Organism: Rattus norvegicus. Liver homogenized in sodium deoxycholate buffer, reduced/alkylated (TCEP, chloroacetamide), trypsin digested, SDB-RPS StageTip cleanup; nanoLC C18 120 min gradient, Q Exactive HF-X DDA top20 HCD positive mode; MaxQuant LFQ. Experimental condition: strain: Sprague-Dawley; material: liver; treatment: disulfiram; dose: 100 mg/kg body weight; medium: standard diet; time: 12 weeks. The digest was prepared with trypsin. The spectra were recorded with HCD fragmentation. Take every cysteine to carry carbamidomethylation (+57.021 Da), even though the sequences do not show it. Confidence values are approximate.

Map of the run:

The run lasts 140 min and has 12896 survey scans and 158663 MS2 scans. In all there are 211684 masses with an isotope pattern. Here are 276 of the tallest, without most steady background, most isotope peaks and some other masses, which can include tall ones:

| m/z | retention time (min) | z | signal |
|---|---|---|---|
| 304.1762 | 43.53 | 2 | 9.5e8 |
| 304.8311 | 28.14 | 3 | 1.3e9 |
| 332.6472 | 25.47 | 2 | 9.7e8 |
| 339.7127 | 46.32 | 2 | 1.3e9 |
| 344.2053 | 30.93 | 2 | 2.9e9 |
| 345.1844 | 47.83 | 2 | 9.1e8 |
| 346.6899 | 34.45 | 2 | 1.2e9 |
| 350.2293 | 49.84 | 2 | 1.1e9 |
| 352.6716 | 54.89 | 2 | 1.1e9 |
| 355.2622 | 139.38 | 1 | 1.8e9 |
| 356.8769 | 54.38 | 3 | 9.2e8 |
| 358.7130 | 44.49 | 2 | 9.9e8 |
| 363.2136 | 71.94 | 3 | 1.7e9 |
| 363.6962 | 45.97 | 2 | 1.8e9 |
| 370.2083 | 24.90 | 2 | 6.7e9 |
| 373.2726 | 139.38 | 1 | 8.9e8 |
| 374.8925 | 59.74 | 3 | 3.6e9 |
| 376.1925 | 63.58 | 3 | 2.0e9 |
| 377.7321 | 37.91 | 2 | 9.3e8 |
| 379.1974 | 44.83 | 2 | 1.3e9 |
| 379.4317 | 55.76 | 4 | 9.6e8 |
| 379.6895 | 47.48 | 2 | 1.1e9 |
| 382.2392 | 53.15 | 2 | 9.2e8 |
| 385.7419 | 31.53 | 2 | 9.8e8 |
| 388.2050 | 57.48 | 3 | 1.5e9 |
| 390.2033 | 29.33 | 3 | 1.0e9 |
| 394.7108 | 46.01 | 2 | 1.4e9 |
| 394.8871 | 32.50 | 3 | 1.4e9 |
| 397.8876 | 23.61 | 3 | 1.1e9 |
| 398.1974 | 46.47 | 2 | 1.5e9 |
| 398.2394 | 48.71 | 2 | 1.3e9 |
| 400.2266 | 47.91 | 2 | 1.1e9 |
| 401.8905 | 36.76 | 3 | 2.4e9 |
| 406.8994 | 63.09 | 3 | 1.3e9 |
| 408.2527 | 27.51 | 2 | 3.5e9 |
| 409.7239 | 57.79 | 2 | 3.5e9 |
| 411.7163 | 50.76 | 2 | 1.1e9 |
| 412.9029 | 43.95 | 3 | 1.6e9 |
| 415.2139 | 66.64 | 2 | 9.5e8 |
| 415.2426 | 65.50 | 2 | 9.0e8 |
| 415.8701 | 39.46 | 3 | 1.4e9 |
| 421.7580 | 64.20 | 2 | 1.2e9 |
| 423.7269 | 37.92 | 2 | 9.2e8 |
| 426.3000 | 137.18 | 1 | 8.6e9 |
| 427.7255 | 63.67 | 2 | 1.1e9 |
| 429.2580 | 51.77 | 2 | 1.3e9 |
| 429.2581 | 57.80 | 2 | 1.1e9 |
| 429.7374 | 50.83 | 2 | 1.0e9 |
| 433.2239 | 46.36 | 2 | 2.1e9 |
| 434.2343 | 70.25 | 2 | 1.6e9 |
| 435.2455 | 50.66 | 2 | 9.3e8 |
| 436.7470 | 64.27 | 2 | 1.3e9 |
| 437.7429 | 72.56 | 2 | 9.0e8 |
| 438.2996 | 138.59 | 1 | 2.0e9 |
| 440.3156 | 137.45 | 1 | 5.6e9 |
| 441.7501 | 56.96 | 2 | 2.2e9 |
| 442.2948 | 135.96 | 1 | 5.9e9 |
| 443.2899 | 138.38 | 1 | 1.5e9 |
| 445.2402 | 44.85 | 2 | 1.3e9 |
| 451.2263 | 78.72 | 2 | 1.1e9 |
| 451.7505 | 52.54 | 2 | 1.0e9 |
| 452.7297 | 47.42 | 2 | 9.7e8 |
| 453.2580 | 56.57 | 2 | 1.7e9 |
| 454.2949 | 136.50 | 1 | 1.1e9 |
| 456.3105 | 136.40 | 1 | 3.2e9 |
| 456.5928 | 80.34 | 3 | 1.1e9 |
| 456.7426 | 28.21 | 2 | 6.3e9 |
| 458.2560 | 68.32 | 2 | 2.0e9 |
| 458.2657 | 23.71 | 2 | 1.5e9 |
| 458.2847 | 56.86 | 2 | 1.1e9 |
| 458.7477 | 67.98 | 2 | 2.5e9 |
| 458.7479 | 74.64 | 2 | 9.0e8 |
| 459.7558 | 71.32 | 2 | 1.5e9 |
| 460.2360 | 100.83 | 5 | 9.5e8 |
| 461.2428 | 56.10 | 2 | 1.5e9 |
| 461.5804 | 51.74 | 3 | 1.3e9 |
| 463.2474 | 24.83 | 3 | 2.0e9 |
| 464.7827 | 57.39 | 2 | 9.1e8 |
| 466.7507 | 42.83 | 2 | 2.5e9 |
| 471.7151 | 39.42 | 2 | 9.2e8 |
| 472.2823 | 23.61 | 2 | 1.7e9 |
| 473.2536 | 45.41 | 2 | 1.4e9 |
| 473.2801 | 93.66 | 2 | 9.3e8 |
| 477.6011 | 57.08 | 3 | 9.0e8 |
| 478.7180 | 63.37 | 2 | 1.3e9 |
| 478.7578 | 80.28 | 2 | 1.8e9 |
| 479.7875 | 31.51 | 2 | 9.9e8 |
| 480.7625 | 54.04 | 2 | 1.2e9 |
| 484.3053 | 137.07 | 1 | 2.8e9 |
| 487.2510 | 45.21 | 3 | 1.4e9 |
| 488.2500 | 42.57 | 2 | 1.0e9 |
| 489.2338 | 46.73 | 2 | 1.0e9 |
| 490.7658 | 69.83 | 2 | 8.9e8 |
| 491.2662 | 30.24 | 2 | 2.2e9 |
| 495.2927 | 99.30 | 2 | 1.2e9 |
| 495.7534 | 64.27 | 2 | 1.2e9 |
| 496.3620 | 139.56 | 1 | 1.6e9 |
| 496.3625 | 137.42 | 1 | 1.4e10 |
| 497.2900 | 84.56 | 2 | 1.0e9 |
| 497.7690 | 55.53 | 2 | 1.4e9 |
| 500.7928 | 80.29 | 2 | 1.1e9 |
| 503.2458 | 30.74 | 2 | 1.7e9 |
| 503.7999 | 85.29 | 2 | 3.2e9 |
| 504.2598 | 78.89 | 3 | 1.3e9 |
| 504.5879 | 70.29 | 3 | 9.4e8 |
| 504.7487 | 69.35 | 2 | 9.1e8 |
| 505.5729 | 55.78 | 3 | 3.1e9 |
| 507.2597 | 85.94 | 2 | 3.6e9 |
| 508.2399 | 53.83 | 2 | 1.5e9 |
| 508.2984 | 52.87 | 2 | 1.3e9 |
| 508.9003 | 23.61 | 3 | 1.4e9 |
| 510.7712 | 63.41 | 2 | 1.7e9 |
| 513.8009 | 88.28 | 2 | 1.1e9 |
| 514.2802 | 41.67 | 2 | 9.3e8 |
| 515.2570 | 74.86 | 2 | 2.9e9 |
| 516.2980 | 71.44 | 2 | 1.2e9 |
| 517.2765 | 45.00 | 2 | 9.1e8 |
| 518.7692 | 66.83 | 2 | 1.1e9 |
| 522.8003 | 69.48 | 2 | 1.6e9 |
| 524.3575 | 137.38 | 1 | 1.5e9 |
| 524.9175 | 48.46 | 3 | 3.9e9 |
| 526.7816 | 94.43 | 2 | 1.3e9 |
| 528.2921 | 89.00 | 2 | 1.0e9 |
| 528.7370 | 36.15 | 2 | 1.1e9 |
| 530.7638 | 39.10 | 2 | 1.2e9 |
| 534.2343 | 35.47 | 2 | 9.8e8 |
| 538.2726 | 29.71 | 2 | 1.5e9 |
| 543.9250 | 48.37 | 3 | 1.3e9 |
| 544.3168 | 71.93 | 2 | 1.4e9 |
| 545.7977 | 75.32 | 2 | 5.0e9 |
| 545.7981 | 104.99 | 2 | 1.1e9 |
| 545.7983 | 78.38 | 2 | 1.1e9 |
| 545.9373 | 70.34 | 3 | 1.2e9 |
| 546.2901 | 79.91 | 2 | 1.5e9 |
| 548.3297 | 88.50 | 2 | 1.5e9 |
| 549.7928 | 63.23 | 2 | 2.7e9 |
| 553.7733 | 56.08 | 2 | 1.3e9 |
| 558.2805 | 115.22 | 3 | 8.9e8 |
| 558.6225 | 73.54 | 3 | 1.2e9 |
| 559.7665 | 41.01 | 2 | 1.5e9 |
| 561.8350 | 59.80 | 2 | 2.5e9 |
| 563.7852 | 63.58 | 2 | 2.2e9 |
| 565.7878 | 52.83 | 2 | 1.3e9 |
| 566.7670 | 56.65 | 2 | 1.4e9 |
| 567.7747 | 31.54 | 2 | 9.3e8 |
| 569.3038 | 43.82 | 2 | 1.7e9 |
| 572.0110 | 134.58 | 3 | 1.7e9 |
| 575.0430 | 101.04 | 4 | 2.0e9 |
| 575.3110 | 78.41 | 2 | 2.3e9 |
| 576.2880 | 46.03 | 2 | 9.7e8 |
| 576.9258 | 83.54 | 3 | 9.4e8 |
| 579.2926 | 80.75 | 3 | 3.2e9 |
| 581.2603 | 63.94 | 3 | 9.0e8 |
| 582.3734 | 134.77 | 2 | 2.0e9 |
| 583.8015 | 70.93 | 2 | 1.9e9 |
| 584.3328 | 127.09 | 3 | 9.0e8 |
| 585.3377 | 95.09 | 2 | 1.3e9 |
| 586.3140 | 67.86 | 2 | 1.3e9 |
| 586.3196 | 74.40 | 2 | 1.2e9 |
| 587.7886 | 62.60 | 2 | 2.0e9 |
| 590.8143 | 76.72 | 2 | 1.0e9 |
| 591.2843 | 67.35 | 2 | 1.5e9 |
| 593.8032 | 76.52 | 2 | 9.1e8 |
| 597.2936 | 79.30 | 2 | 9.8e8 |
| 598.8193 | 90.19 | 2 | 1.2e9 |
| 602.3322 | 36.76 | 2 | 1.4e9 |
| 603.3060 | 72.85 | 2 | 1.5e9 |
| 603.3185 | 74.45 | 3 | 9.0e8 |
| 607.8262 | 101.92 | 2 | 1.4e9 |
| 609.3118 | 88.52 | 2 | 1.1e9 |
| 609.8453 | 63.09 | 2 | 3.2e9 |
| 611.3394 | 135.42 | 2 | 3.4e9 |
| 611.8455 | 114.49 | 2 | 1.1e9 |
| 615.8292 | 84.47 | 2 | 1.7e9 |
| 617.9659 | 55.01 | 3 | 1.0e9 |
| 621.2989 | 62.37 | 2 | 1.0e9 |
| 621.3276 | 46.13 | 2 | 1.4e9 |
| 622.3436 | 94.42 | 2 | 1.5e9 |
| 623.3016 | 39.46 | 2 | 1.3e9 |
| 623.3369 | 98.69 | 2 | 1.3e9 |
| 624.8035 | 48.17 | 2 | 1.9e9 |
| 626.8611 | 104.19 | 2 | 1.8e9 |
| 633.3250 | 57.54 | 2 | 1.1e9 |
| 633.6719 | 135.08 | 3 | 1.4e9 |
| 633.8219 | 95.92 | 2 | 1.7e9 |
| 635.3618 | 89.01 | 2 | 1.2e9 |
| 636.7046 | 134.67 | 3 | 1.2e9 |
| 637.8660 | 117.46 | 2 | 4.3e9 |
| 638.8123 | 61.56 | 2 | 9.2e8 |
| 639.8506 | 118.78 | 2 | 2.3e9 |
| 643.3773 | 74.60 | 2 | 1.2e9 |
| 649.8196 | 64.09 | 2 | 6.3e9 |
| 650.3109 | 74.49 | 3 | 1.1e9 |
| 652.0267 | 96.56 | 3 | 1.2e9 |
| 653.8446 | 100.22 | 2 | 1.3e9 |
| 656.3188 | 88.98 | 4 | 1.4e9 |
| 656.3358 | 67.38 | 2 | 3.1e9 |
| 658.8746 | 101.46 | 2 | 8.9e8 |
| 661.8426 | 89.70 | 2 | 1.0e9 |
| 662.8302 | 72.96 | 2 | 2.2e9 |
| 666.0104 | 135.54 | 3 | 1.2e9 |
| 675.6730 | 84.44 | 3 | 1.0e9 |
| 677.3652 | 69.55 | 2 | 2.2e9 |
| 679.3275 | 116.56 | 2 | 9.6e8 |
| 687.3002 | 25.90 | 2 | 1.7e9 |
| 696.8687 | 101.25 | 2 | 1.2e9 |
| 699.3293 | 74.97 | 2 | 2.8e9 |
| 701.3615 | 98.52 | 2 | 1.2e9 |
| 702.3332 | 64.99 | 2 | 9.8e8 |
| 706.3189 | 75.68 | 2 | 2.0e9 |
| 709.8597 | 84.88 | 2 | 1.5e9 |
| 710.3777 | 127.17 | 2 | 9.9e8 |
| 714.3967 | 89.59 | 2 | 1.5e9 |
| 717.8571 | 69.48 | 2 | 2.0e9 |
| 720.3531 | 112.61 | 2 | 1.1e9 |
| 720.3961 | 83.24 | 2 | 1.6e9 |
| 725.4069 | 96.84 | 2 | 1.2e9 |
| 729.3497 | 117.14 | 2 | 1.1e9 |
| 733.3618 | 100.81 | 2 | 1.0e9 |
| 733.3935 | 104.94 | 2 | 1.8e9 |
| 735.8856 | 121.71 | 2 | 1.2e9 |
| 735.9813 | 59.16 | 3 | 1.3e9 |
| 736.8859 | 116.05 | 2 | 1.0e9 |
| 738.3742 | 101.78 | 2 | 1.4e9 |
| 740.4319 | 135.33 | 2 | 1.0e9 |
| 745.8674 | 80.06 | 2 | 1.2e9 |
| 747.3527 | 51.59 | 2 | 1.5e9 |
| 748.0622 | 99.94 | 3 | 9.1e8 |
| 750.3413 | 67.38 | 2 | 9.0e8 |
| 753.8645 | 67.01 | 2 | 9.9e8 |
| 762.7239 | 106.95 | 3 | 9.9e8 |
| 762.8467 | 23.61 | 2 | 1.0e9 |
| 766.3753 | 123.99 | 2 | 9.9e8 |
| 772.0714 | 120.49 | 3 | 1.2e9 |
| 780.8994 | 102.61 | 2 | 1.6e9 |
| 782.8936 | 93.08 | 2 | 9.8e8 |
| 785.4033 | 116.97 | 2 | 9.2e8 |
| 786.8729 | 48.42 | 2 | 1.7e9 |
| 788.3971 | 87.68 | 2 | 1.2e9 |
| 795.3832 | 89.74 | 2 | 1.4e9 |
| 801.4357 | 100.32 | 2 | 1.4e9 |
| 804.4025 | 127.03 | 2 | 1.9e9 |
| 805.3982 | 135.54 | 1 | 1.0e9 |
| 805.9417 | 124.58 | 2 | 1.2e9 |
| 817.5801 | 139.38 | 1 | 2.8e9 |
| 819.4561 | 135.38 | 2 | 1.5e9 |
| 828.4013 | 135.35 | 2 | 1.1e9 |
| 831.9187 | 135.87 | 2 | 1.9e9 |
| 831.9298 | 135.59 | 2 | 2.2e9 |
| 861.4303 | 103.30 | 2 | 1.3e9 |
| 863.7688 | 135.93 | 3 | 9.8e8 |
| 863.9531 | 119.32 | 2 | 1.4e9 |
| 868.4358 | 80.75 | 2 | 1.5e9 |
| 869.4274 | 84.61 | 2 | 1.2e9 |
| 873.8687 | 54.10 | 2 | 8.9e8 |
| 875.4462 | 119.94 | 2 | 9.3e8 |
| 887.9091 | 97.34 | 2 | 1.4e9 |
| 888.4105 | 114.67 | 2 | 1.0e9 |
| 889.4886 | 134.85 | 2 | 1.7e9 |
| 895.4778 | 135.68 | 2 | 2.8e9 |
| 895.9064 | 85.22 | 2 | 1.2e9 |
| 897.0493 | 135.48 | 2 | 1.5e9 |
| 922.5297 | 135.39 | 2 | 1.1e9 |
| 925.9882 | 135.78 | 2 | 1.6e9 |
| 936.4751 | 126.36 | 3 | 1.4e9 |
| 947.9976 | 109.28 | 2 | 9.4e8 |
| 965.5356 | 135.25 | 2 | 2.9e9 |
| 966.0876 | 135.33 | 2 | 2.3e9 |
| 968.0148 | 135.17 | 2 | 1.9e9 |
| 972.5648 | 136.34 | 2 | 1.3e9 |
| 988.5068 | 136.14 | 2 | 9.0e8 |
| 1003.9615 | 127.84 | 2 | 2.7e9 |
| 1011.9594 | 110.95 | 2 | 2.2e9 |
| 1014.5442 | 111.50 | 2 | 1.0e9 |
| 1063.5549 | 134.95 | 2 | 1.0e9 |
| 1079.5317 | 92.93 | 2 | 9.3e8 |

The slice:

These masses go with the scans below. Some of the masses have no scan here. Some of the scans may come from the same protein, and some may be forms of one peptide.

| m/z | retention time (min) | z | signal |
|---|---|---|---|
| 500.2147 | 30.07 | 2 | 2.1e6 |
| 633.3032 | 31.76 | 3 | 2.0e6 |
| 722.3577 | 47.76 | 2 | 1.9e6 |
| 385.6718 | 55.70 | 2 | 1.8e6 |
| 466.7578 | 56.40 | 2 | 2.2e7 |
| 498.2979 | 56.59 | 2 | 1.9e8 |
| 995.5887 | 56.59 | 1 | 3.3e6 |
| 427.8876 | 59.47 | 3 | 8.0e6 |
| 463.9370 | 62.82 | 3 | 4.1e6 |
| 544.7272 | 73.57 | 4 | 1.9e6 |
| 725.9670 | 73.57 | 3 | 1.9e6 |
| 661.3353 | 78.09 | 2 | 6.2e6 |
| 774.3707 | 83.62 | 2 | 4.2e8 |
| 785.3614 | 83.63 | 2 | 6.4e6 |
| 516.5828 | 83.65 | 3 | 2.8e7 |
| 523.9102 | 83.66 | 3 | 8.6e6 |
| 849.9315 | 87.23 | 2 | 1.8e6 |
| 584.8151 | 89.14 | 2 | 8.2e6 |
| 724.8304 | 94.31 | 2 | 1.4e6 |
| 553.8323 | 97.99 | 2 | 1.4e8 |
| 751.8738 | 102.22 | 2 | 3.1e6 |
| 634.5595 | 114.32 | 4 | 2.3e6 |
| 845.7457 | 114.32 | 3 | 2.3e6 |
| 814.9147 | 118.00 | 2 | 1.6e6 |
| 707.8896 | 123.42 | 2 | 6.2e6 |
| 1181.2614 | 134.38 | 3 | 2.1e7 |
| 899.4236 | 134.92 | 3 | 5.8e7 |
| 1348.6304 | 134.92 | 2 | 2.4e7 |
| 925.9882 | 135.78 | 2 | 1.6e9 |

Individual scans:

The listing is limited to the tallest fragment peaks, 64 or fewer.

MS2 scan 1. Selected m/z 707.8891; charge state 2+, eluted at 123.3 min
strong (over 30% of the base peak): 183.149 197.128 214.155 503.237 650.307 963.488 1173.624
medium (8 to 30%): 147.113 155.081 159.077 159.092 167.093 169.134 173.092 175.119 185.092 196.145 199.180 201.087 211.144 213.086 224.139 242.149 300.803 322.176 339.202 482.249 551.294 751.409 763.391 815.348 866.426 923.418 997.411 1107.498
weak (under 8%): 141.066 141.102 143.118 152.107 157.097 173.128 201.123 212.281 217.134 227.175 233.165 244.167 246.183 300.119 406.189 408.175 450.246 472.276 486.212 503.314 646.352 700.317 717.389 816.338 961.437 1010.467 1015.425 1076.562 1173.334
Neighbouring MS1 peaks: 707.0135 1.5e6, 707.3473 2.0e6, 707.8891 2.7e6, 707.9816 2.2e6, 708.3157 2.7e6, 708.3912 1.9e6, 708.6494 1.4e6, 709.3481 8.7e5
Annotated peaks:
y(1) +R	175.119
y(4) +GFA	450.246
y(5) +T	551.294
y(9)	963.488
y(9)++	482.249
y(10) +L	1076.562
y(11) +P	1173.624
b(2) +QL	242.149
b(3) +P	339.202
b(2)-H2O	224.139
b(3)-NH3	322.176
b(6)-H2O	646.352
a(2)	214.155
internal TG-H2O	141.066
internal TG	159.077
internal SI-CO	173.128
internal LP-CO	183.149
internal PD-CO	185.092
internal SI	201.123
internal LP	211.144
internal PD	213.086
internal PDS	300.119
Potential peptides: {"QLPLPDSITGFAR": 0.99}
Protein: CDGSH iron-sulfur domain-containing protein 2 (Cisd2, A0ABK0LB68)

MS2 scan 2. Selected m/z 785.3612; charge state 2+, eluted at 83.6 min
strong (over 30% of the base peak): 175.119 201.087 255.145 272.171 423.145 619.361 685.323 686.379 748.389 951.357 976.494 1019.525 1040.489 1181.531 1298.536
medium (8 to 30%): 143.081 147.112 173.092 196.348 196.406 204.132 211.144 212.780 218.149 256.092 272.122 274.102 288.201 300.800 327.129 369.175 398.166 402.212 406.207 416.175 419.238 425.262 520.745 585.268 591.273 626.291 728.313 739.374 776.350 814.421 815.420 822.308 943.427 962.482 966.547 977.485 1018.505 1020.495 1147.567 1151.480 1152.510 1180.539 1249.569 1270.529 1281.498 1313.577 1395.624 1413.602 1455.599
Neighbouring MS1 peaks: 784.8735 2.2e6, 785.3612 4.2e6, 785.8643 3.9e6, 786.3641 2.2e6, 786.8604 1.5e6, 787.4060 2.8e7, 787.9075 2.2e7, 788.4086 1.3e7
Annotated peaks:
y(1) +R	175.119
y(2) +P	272.171
y(3) +F	419.238
y(5) +LS	619.361
y(6) +E	748.389
y(10)	1147.567
y(12)++ +AE(na)	685.323
b(2) +AE	201.087
b(3) +A	272.122
b(4) +E(na)	423.145
b(8)	822.308
b(9) +E	951.357
b(11) +LS	1151.480
b(12) +F	1298.536
b(13) +P	1395.624
y(2)-NH3	255.145
y(3)-NH3	402.212
a(2)	173.092
parent-H2O++	776.350
Potential peptides: {"AEAEAQAEELSFPR with a sodium ion in place of a proton (+21.982 Da) (unlocalised)": 0.90}
Protein: Pyruvate carboxylase, mitochondrial (Pc, P52873)

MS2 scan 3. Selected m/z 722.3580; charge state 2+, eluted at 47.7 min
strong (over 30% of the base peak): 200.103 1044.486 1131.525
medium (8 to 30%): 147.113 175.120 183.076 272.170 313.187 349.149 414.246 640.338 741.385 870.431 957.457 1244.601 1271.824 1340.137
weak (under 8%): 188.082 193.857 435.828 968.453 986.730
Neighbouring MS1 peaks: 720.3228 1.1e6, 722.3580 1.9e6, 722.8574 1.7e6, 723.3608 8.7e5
Annotated peaks:
y(1) +R	175.120
y(2) +P	272.170
y(4) +AA	414.246
y(6) +PE	640.338
y(7) +T	741.385
y(8) +E	870.431
y(9) +S	957.457
y(10) +S	1044.486
y(11) +S	1131.525
y(12) +L	1244.601
b(2) +AQ	200.103
b(3) +L	313.187
b(2)-NH3	183.076
Potential peptides: {"AQLSSSETPEAAPR": 0.99}
Protein: Pleckstrin homology domain containing O2 (Plekho2, D3Z9K4)

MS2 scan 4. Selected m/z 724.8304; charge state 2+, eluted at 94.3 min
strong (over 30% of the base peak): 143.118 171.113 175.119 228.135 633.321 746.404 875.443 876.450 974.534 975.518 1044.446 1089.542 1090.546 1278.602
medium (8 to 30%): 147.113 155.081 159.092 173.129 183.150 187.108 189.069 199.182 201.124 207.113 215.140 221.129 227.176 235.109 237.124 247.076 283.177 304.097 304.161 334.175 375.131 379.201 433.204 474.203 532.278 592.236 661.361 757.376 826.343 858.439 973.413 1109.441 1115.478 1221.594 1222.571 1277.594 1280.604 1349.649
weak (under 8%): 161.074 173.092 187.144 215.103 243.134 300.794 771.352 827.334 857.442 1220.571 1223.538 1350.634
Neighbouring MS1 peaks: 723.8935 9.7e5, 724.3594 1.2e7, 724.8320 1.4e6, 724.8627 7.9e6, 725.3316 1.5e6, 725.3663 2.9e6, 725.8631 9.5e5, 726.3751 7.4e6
Annotated peaks:
y(1) +K	147.113
y(3) +TM	379.201
y(7)	826.343
y(8) +F	973.413
y(9) +A	1044.446
y(10) +A	1115.478
b(2) +GL	171.113
b(3) +Y	334.175
a(2)	143.118
Potential peptides: {"GLYAAFDCTATMK": 0.99}
Protein: Pyruvate carboxylase, mitochondrial (Pc, P52873)
Probable second peptide in the scan: VAGMDVELTVEER (2+, m/z 724.36): y(1) 175.119, b(3) 228.135, y(2) 304.161, y(3) 433.204, b(5) 474.203, y(5) 633.321, y(6) 746.404, y(7) 875.443, y(9) 1089.542

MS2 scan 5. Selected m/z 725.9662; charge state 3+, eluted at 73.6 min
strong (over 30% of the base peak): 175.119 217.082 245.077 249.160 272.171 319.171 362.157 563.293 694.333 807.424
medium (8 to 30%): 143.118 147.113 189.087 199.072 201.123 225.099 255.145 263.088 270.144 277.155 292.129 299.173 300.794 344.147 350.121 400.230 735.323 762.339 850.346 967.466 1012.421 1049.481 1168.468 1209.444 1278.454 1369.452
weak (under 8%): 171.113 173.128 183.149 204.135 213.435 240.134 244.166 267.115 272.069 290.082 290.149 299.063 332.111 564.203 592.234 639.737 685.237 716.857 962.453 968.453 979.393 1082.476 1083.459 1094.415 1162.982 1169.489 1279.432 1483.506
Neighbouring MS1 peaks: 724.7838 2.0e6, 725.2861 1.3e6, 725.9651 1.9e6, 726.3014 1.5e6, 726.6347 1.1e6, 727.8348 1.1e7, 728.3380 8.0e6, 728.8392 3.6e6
Annotated peaks:
y(1) +R	175.119
y(2) +P	272.171
y(3) +Q	400.230
y(4) +Y	563.293
y(5) +M	694.333
y(6) +L	807.424
y(8) +DC	1082.476
b(2) +SH	225.099
b(3) +H	362.157
b(6) +PFE	735.323
b(7) +D	850.346
b(8) +E	979.393
b(9) +D	1094.415
b(10) +D	1209.444
b(11)++ +C	685.237
y(2)-NH3	255.145
b(3)-H2O	344.147
internal ED-CO	217.082
internal ED	245.077
internal YQ	292.129
Potential peptides: {"SHHPFEDEDDCLMYQPR": 0.99}
Protein: Murinoglobulin-2 (Mug2, Q6IE52)

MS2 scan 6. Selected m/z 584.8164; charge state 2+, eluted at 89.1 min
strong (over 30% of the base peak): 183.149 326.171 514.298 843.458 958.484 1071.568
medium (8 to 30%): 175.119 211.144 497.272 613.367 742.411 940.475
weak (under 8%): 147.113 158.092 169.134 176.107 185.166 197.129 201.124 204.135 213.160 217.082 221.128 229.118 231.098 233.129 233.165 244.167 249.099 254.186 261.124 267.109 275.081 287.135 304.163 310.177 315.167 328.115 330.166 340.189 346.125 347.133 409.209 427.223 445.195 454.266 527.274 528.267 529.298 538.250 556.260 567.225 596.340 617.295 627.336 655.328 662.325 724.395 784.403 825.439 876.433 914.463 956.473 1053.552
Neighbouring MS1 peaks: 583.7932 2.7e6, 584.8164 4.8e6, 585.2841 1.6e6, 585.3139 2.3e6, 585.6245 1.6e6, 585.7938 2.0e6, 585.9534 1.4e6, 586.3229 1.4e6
Annotated peaks:
y(1) +R	175.119
y(2) +E	304.163
y(4) +PL	514.298
y(5) +V	613.367
y(6) +E	742.411
y(7) +T	843.458
y(8) +D	958.484
y(9) +L	1071.568
b(2) +PL	211.144
b(3) +D	326.171
b(4) +T	427.223
b(5) +E	556.260
b(6) +V	655.328
y(1)-NH3	158.092
y(2)-NH3	287.135
y(4)-NH3	497.272
y(5)-NH3	596.340
y(6)-H2O	724.395
y(7)-H2O	825.439
y(8)-H2O	940.475
y(9)-H2O	1053.552
b(4)-H2O	409.209
b(5)-H2O	538.250
a(2)	183.149
a(5)	528.267
a(6)	627.336
internal VP-CO	169.134
internal VP	197.129
internal LD-CO	201.124
internal DT	217.082
internal LD	229.118
internal TE	231.098
internal DTE-H2O	328.115
internal LDT	330.166
internal PLE	340.189
internal DTE	346.125
internal DTEV	445.195
Potential peptides: {"PLDTEVPLER": 0.99}
Protein: Pyruvate carboxylase, mitochondrial (Pc, P52873)

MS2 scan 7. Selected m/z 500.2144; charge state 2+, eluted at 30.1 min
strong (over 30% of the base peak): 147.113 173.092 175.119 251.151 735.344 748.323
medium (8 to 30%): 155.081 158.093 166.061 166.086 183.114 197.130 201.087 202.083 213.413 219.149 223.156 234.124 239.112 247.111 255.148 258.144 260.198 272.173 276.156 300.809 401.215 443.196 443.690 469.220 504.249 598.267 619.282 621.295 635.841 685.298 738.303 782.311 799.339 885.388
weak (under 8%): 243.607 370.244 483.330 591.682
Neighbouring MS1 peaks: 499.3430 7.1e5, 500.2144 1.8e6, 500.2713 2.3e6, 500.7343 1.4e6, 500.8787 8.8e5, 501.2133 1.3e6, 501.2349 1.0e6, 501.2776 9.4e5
Annotated peaks:
y(1) +R	175.119
y(3) +FM(ox)	469.220
y(4) +E	598.267
y(5) +S	685.298
y(6) +N	799.339
b(2) +AE	201.087
y(1)-NH3	158.093
y(5)-CH4SO	621.295
y(6)-CH4SO	735.344
y(6)-NH3	782.311
a(2)	173.092
Potential peptides: {"AENSEFM(ox)R": 0.99}
Protein: Heme oxygenase 1 (Hmox1, P06762)

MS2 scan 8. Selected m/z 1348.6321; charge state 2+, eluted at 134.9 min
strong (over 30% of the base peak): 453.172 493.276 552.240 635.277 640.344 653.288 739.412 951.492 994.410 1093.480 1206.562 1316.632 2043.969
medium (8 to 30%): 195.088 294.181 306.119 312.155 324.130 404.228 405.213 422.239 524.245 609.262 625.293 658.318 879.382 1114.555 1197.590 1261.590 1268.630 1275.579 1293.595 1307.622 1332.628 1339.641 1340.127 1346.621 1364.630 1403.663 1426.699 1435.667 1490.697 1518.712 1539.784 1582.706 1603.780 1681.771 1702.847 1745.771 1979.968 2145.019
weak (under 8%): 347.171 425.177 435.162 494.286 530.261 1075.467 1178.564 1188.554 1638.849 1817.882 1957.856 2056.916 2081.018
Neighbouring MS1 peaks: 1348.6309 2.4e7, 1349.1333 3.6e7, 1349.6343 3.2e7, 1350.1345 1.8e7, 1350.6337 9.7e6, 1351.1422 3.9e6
Annotated peaks:
y(2) +FK	294.181
y(3) +Q	422.239
y(4) +A	493.276
y(5) +F	640.344
y(6) +V	739.412
y(8) +PD	951.492
y(9) +Y	1114.555
y(10) +M(ox)	1261.590
y(11) +A	1332.628
y(12) +A	1403.663
y(13) +S	1490.697
y(14) +L	1603.780
y(15) +V	1702.847
y(16) +D	1817.882
y(18) +PE	2043.969
y(19) +T	2145.019
b(2) +HG	195.088
b(3) +E	324.130
b(4) +E	453.172
b(5) +V	552.240
b(6) +T	653.288
b(8) +PE	879.382
b(9) +D	994.410
b(10) +V	1093.480
b(11) +L	1206.562
b(12) +S	1293.595
b(13) +A	1364.630
b(14) +A	1435.667
b(15) +M(ox)	1582.706
b(16) +Y	1745.771
b(18) +PD	1957.856
b(19) +V	2056.916
b(23)++	1275.579
y(3)-H2O	404.228
y(3)-NH3	405.213
y(10)-CH4SO	1197.590
y(11)-CH4SO	1268.630
y(13)-CH4SO	1426.699
y(14)-CH4SO	1539.784
y(15)-CH4SO	1638.849
y(18)-CH4SO	1979.968
y(19)-CH4SO	2081.018
y(21)-NH3++	1178.564
b(3)-H2O	306.119
b(4)-H2O	435.162
b(6)-H2O	635.277
b(10)-H2O	1075.467
b(11)-H2O	1188.554
b(13)-H2O	1346.621
b(15)-CH4SO	1518.712
b(16)-CH4SO	1681.771
a(4)	425.177
a(5)	524.245
a(6)	625.293
parent-CH4SO++	1316.632
parent-NH3++	1340.127
internal PDV	312.155
internal FAQ	347.171
internal PDVFA	530.261
internal PDVFAQ	658.318
Potential peptides: {"HGEEVTPEDVLSAAM(ox)YPDVFAQFK": 0.99}
Protein: Pyruvate carboxylase, mitochondrial (Pc, P52873)

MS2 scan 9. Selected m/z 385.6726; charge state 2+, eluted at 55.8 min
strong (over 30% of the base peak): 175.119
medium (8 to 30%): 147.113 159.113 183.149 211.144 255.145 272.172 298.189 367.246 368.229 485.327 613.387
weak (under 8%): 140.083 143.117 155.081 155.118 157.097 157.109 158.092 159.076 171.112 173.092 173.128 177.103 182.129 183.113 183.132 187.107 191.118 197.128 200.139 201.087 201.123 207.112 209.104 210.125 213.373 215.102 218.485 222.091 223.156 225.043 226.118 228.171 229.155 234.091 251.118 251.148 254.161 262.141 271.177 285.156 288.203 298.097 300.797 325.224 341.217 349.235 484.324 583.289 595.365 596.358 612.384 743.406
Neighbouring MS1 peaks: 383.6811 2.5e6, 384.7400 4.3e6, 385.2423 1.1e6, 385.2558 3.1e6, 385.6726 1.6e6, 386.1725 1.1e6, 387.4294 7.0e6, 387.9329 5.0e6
Annotated peaks: -
Potential peptides: not identified

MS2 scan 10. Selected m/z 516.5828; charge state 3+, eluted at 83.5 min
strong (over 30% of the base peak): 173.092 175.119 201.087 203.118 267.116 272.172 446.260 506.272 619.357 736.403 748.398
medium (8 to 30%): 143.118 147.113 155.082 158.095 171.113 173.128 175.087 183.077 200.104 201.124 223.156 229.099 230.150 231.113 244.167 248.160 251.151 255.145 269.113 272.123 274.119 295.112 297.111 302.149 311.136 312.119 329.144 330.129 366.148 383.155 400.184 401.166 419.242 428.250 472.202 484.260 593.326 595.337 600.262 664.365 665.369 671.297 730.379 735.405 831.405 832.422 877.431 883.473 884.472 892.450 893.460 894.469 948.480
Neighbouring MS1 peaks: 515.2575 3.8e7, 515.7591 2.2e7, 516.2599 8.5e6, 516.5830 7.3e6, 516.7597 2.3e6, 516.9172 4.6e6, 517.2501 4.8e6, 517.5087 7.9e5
Compared with scan 2, this peptide measures about 21.98 Da lighter. Recurring here: scan 2's b(2), b(3), y(1), y(2), y(3), y(5) and y(6). Shifted by that mass: that scan's b(4) to 401.166.
Annotated peaks:
y(1) +R	175.119
y(2) +P	272.172
y(3) +F	419.242
y(4) +S	506.272
y(5) +L	619.357
y(6) +E	748.398
y(7) +E	877.431
y(8) +A	948.480
b(2) +AE	201.087
b(3) +A	272.123
b(4) +E	401.166
b(5) +A	472.202
b(6) +Q	600.262
b(7) +A	671.297
y(2)-NH3	255.145
b(2)-H2O	183.077
b(4)-H2O	383.155
a(2)	173.092
internal LS-CO	173.128
internal AQ	200.104
internal LS	201.124
internal EAQ-H2O	311.136
internal EAE-H2O	312.119
internal EAQ	329.144
internal EAE	330.129
internal AEAQ	400.184
Potential peptides: {"AEAEAQAEELSFPR": 0.99}
Protein: Pyruvate carboxylase, mitochondrial (Pc, P52873)
Probable second peptide in the scan: M(ox)FAAFPTTK (2+, m/z 515.26): y(1) 147.113, y(2) 248.160, b(2) 295.112, b(3) 366.148, y(4) 446.260, y(5) 593.326, y(6) 664.365, y(7) 735.405

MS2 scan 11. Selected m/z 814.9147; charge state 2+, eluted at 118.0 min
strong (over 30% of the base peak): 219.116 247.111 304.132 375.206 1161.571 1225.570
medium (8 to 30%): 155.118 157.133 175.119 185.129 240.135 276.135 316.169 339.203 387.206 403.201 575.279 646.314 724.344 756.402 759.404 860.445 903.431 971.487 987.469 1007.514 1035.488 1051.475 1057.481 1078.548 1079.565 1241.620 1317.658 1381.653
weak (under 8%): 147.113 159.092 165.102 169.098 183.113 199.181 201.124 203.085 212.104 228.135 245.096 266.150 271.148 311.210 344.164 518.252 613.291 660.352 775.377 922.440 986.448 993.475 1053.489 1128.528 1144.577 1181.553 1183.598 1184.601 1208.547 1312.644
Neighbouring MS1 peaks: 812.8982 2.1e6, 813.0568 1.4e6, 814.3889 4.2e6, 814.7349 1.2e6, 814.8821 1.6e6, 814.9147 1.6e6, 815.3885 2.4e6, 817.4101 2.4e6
Annotated peaks:
y(1) +K	147.113
y(4) +NQE	518.252
y(5) +G	575.279
y(6) +A	646.314
y(7) +L	759.404
y(8) +T	860.445
y(9) +F	1007.514
y(10) +A	1078.548
y(11) +Y	1241.620
y(12) +A	1312.644
b(2) +AL	185.129
b(3) +M	316.169
b(4) +A	387.206
a(2)	157.133
Potential peptides: {"ALMAYAFTLAGNQEK selected as M+1": 0.99}
Protein: Murinoglobulin-2 (Mug2, Q6IE52)

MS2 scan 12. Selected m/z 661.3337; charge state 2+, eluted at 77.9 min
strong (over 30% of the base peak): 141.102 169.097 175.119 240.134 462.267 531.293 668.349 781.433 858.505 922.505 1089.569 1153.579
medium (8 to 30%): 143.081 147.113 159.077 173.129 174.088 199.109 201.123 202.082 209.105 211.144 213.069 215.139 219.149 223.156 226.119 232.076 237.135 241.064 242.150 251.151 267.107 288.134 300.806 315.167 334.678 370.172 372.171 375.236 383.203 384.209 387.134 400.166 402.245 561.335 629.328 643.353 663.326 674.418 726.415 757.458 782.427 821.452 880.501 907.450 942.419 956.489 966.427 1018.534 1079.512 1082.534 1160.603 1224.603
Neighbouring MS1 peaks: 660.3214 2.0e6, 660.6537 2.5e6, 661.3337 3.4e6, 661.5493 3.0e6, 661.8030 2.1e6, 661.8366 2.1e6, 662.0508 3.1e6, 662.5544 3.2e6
Annotated peaks:
y(1) +R	175.119
y(3) +SL	375.236
y(4) +S	462.267
y(5) +V	561.335
y(6) +L	674.418
y(7) +M(ox)	821.452
y(8) +T	922.505
y(9) +C	1082.534
y(10) +A	1153.579
y(11) +A	1224.603
b(2) +PA	169.097
b(3) +A	240.134
b(4) +C	400.166
y(7)-CH4SO	757.458
y(8)-CH4SO	858.505
y(9)-CH4SO	1018.534
y(10)-CH4SO	1089.569
y(11)-CH4SO	1160.603
a(2)	141.102
a(4)	372.171
Potential peptides: {"PAACTM(ox)LVSSLR": 0.99}
Protein: Pyruvate carboxylase, mitochondrial (Pc, P52873)

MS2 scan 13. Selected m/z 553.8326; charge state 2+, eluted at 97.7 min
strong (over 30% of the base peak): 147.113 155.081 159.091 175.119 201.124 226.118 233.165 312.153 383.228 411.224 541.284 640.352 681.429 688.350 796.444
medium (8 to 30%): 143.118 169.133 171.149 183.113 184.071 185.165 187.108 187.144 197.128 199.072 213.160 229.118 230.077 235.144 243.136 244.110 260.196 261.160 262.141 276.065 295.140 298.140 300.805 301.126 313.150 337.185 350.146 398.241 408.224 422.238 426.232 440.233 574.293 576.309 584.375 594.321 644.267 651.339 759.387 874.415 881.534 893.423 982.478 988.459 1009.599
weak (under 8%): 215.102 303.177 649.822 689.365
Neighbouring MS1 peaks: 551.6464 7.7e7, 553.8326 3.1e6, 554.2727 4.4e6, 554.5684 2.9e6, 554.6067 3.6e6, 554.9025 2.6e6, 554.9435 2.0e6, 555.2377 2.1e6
Annotated peaks:
y(1) +K	147.113
y(2) +L	260.196
y(5) +PLN	584.375
y(6) +P	681.429
y(10)	1009.599
b(2) +PG	155.081
b(3) +A	226.118
b(4) +S	313.150
b(5) +L	426.232
b(4)-H2O	295.140
b(5)-H2O	408.224
a(5)	398.241
internal PPLN	422.238
Potential peptides: {"PGASLPPLNLK": 0.99}
Protein: Pyruvate carboxylase, mitochondrial (Pc, P52873)

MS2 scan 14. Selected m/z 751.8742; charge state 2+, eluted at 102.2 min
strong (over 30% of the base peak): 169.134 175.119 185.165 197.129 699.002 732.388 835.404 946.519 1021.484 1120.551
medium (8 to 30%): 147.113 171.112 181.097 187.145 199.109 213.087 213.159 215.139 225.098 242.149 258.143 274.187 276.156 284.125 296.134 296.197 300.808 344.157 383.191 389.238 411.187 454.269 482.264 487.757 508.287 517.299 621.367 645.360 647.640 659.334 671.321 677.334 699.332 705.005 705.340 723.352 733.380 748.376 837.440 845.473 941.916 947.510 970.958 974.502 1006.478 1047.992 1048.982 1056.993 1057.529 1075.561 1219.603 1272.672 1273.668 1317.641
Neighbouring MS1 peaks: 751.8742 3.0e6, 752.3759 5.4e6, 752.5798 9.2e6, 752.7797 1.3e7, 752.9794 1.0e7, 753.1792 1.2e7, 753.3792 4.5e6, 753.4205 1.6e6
Annotated peaks:
y(1) +R	175.119
y(6)	677.334
y(7) +A	748.376
y(8) +S	835.404
y(9) +W	1021.484
y(10) +V	1120.551
y(11) +V	1219.603
y(13)++ +EP	723.352
b(3) +GEP	284.125
b(4) +V	383.191
b(5) +V	482.264
y(6)-H2O	659.334
internal PVV	296.197
Potential peptides: {"GEPVVWSASGWTAR": 0.99}
Protein: Peptide deformylase (Pdf, F1LVY9)

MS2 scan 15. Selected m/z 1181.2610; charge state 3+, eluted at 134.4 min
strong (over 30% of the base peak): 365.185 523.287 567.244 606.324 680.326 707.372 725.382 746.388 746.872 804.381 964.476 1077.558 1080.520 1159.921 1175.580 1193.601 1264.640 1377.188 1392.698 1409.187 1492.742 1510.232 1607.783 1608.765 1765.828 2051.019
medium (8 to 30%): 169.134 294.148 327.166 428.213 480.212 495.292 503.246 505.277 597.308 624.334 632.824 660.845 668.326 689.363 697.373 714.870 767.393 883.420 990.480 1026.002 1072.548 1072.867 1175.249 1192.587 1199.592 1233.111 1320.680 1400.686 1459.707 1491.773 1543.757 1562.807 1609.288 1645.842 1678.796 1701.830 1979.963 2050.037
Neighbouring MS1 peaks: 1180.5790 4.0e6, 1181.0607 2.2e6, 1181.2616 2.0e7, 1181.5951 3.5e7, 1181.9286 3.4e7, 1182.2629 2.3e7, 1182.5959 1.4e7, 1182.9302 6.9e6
Annotated peaks:
y(16)	1979.963
y(16)++	990.480
y(17) +A	2051.019
y(17)++	1026.002
b(9)	1080.520
b(10) +L	1193.601
b(12) +QA	1392.698
b(13) +V	1491.773
b(14) +A	1562.807
parent-H2O+++	1175.249
parent-NH3+++	1175.580
Potential peptides: {"VDFETFLPMLQAVAKHRDQGTYEDYLEGLR": 0.60}
Protein: a variant or close relative of Myosin light polypeptide 6 (Myl6, Q64119), if the peptide is right

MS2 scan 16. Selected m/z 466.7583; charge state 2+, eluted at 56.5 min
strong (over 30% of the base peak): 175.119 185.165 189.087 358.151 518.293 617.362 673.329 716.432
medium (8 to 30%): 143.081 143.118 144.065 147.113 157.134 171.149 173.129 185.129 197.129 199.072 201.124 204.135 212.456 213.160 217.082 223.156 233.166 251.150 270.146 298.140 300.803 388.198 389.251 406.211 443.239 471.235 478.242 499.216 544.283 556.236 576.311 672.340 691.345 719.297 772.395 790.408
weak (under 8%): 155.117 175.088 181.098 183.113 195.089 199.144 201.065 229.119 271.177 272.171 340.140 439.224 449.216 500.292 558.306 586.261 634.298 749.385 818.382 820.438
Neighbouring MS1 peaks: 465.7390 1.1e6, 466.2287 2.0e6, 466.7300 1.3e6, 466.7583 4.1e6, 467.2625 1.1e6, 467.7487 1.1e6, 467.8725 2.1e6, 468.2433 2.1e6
Annotated peaks:
y(1) +R	175.119
y(3) +TI	389.251
y(4) +E	518.293
y(5) +V	617.362
y(6) +V	716.432
b(2) +DT	217.082
y(2)-NH3	271.177
b(2)-H2O	199.072
b(3)-H2O	298.140
a(2)	189.087
Potential peptides: {"DTVVETIR": 0.99}
Protein: Murinoglobulin-2 (Mug2, Q6IE52)

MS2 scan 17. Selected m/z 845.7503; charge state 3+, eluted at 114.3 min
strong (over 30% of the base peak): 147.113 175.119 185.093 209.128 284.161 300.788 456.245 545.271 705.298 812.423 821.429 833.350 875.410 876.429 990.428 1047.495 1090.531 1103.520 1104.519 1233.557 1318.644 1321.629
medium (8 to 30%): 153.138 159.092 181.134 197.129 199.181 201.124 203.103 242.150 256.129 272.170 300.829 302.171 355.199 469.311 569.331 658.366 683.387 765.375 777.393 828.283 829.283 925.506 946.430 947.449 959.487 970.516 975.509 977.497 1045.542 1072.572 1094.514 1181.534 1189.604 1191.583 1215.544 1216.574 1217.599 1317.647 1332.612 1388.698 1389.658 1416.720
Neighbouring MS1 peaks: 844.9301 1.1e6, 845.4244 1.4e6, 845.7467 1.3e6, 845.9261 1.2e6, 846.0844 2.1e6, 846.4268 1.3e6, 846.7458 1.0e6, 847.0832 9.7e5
Annotated peaks:
y(1) +R	175.119
y(5)	545.271
y(6) +C	705.298
y(7) +Q	833.350
y(8) +L	946.430
y(9) +T	1047.495
y(10) +G	1104.519
y(11) +E	1233.557
b(7)	876.429
b(8) +V	975.509
b(9) +D	1090.531
b(10) +V	1189.604
y(11)-H2O	1215.544
Potential peptides: {"M(ox)HHVLLEVDVLEGTLQCPESGR": 0.99}
Protein: Multifunctional methyltransferase subunit TRM112-like protein (Trmt112, B2RYS9)

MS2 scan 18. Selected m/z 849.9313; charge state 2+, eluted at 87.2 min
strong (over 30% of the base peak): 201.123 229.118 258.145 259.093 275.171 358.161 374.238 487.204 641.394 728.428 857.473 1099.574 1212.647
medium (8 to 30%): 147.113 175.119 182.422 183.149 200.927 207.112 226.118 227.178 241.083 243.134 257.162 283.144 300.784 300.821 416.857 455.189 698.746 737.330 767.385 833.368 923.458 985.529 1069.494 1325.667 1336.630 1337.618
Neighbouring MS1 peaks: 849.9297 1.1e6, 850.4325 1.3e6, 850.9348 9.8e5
Annotated peaks:
y(1) +K	147.113
y(2) +Q	275.171
y(3) +V	374.238
y(6) +PGL	641.394
y(7) +S	728.428
y(8) +E	857.473
y(9) +Q	985.529
y(10) +N	1099.574
y(11) +L	1212.647
b(2) +DL	229.118
b(3) +E	358.161
b(4) +E	487.204
y(2)-H2O	257.162
y(2)-NH3	258.145
a(2)	201.123
internal EE-H2O	241.083
internal LE	243.134
internal EE	259.093
Potential peptides: {"DLEELNQESPGLVQK": 0.99}
Protein: Pleckstrin homology domain containing O2 (Plekho2, D3Z9K4)

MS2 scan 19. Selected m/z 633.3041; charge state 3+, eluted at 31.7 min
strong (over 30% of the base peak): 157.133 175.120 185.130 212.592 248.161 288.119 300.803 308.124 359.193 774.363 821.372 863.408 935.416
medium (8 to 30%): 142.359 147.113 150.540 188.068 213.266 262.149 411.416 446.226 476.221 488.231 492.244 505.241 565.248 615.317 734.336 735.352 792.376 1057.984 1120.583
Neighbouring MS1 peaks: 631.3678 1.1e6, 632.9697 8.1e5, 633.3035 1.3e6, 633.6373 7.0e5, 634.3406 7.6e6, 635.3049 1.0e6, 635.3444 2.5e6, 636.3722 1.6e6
Annotated peaks:
y(1) +R	175.120
y(4) +SNE	505.241
y(6) +TQ	734.336
y(7) +S	821.372
y(8) +N	935.416
b(8)	735.352
b(9) +G	792.376
b(10) +A	863.408
b(9)-H2O	774.363
Potential peptides: {"GHQGNVAAGAVNSTQSNER selected as M+1": 0.90}
Protein: Synemin (Synm, G3V9G5)

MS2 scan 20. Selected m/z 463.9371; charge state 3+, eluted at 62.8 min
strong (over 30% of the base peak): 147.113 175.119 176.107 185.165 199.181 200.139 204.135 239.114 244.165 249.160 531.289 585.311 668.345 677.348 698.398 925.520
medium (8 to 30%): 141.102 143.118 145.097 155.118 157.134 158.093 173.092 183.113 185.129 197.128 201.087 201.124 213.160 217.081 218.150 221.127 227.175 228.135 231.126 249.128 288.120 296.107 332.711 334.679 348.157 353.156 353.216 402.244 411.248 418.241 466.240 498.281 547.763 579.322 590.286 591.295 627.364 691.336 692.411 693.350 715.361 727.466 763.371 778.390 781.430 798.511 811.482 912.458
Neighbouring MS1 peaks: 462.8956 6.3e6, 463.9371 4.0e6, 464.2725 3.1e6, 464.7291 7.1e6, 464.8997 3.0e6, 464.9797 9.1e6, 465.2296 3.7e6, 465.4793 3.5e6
Annotated peaks:
y(1) +R	175.119
y(3) +HV	411.248
y(4) +S	498.281
y(5) +S	585.311
y(6) +L	698.398
y(7) +L	811.482
y(8) +N	925.520
b(2) +LL	227.175
b(5) +THN	579.322
b(6) +L	692.411
y(1)-NH3	158.093
a(2)	199.181
internal THN	353.156
internal LTHN	466.240
Potential peptides: {"LLTHNLLSSHVR": 0.99}
Protein: Multifunctional methyltransferase subunit TRM112-like protein (Trmt112, B2RYS9)
Probable second peptide in the scan: KHMPYTDAMIHEVQR (4+, m/z 464.73): y(3) 402.244, y(4) 531.289, y(5) 668.345, y(6) 781.430

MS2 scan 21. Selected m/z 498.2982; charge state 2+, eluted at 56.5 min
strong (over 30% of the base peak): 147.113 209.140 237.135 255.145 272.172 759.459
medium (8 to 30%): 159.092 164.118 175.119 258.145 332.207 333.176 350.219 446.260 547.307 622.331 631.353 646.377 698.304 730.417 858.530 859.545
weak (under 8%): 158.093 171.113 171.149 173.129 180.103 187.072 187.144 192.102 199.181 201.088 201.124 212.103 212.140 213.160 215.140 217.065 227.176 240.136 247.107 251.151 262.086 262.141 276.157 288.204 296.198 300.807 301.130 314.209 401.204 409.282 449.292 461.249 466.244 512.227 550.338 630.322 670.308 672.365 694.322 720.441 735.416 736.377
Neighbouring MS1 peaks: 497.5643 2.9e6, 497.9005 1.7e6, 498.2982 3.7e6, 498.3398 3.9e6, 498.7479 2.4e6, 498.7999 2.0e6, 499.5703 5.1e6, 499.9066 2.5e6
Annotated peaks:
y(1) +K	147.113
y(2) +E	276.157
y(3) +G	333.176
y(4) +L	446.260
y(5) +T	547.307
y(6) +V	646.377
y(7) +L	759.459
y(8) +V	858.530
b(2) +HV	237.135
b(3) +L	350.219
b(4) +V	449.292
b(5) +T	550.338
b(6)++ +L	332.207
b(7) +G	720.441
y(2)-H2O	258.145
a(2)	209.140
internal LG	171.113
internal VT-CO	173.129
internal GE	187.072
internal TL-CO	187.144
internal VT	201.124
internal VL	213.160
internal TL	215.140
internal LVT-H2O	296.198
internal LVT	314.209
internal TLGE	401.204
Potential peptides: {"HVLVTLGEK": 0.99}
Protein: Myosin light polypeptide 6 (Myl6, Q64119)

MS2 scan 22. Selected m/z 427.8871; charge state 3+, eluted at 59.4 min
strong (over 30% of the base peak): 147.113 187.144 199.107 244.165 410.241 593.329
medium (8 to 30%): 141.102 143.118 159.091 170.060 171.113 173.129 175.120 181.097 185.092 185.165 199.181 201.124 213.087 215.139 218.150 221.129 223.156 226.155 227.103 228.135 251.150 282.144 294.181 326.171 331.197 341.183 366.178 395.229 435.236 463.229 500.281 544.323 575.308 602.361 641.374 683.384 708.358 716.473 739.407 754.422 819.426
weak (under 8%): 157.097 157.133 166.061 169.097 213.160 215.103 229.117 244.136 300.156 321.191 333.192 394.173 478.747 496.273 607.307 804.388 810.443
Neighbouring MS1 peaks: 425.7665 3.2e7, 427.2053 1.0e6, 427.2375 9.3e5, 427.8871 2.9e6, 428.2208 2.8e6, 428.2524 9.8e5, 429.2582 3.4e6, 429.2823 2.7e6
Annotated peaks:
y(1) +K	147.113
y(2) +A	218.150
y(7)	683.384
y(2)-NH3	201.124
y(7)-H2O++	333.192
Potential peptides: {"RQCGPHVSAAAK": 0.30}
Protein: mRNA (2'-O-methyladenosine-N(6)-)-methyltransferase (Pcif1, A6JXC6), if the peptide is right

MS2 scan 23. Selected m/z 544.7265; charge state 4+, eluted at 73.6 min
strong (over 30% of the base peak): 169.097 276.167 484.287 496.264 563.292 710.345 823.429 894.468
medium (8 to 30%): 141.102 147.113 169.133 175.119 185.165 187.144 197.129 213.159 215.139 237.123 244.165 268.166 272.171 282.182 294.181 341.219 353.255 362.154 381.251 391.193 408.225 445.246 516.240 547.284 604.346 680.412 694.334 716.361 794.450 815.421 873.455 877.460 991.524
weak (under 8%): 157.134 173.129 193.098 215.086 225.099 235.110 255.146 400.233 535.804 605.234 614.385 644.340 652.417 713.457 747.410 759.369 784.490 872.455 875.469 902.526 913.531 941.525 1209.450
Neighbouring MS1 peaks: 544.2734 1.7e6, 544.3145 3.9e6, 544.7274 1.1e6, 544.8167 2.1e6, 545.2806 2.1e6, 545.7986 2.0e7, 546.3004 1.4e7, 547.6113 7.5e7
The same neutral mass as scan 5, at another charge and at about the same time. The peaks in common include scan 5's b(2), b(3), b(10), y(1), y(2), y(3), y(4) and y(5).
Annotated peaks:
y(1) +R	175.119
y(2) +P	272.171
y(3) +Q	400.233
y(4) +Y	563.292
y(5) +M	694.334
b(2) +SH	225.099
b(3) +H	362.154
b(10)	1209.450
b(10)++	605.234
y(2)-NH3	255.146
Potential peptides: {"SHHPFEDEDDCLMYQPR": 0.90}
Protein: Murinoglobulin-2 (Mug2, Q6IE52)
Probable second peptide in the scan: LRVDPVNFK (2+, m/z 544.32): y(1) 147.113, y(2) 294.181, y(3) 408.225, b(4) 484.287, y(5) 604.346, b(6) 680.412, b(7) 794.450, b(8) 941.525

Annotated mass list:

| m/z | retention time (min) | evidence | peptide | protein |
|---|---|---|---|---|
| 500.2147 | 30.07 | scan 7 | AENSEFM(ox)R | Hmox1 |
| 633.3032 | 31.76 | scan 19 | GHQGNVAAGAVNSTQSNER selected as M+1 | Synm |
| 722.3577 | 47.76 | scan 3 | AQLSSSETPEAAPR | Plekho2 |
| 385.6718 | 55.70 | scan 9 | unassigned | - |
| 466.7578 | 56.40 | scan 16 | DTVVETIR | Mug2 |
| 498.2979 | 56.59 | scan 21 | HVLVTLGEK | Myl6 |
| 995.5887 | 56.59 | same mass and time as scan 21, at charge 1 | HVLVTLGEK | Myl6 |
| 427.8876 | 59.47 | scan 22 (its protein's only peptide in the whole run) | RQCGPHVSAAAK (only a guess) | Pcif1, if the peptide is right (rests on one peptide) |
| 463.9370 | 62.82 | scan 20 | LLTHNLLSSHVR | Trmt112 |
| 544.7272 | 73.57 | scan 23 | SHHPFEDEDDCLMYQPR | Mug2 |
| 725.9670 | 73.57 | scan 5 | SHHPFEDEDDCLMYQPR | Mug2 |
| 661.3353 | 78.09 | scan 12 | PAACTM(ox)LVSSLR | Pc |
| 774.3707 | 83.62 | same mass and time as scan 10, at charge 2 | AEAEAQAEELSFPR | Pc |
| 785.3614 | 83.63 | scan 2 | AEAEAQAEELSFPR with a sodium ion in place of a proton (+21.982 Da); the site is not settled | Pc |
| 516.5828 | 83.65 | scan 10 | AEAEAQAEELSFPR | Pc |
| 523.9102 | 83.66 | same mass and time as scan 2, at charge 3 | AEAEAQAEELSFPR, carrying a sodium ion in place of a proton (+21.982 Da) at an undetermined site | Pc |
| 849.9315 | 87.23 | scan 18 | DLEELNQESPGLVQK | Plekho2 |
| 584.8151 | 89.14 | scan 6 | PLDTEVPLER | Pc |
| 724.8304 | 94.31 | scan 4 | GLYAAFDCTATMK | Pc |
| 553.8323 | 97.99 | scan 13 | PGASLPPLNLK | Pc |
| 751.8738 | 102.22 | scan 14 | GEPVVWSASGWTAR | Pdf |
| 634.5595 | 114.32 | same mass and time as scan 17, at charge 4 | M(ox)HHVLLEVDVLEGTLQCPESGR | Trmt112 |
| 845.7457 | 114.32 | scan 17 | M(ox)HHVLLEVDVLEGTLQCPESGR | Trmt112 |
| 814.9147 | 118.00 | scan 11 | ALMAYAFTLAGNQEK selected as M+1 | Mug2 |
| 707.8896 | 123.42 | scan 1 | QLPLPDSITGFAR | Cisd2 |
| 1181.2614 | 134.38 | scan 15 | VDFETFLPMLQAVAKHRDQGTYEDYLEGLR (uncertain) | a variant or close relative of Myl6, if the peptide is right |
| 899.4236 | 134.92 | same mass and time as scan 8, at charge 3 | HGEEVTPEDVLSAAM(ox)YPDVFAQFK | Pc |
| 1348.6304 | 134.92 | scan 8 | HGEEVTPEDVLSAAM(ox)YPDVFAQFK | Pc |
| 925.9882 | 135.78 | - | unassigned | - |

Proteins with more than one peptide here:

- Scans 2, 4, 6, 8, 10, 12 and 13: 6 peptides of Pyruvate carboxylase, mitochondrial (Pc, P52873). These scans cover residues 749-760, 821-830, 843-855, 929-942, 978-988 and 998-1021 of its 1178 residues.
- Scans 3 and 18: 2 peptides of Pleckstrin homology domain containing O2 (Plekho2, D3Z9K4). These scans cover residues 288-301 and 467-481 of its 494 residues.
- Scans 5, 11, 16 and 23: 3 peptides of Murinoglobulin-2 (Mug2, Q6IE52). These scans cover residues 626-642, 702-709 and 1122-1136 of its 1448 residues.
- Scans 17 and 20: 2 peptides of Multifunctional methyltransferase subunit TRM112-like protein (Trmt112, B2RYS9). These scans cover residues 3-14 and 84-105 of its 125 residues.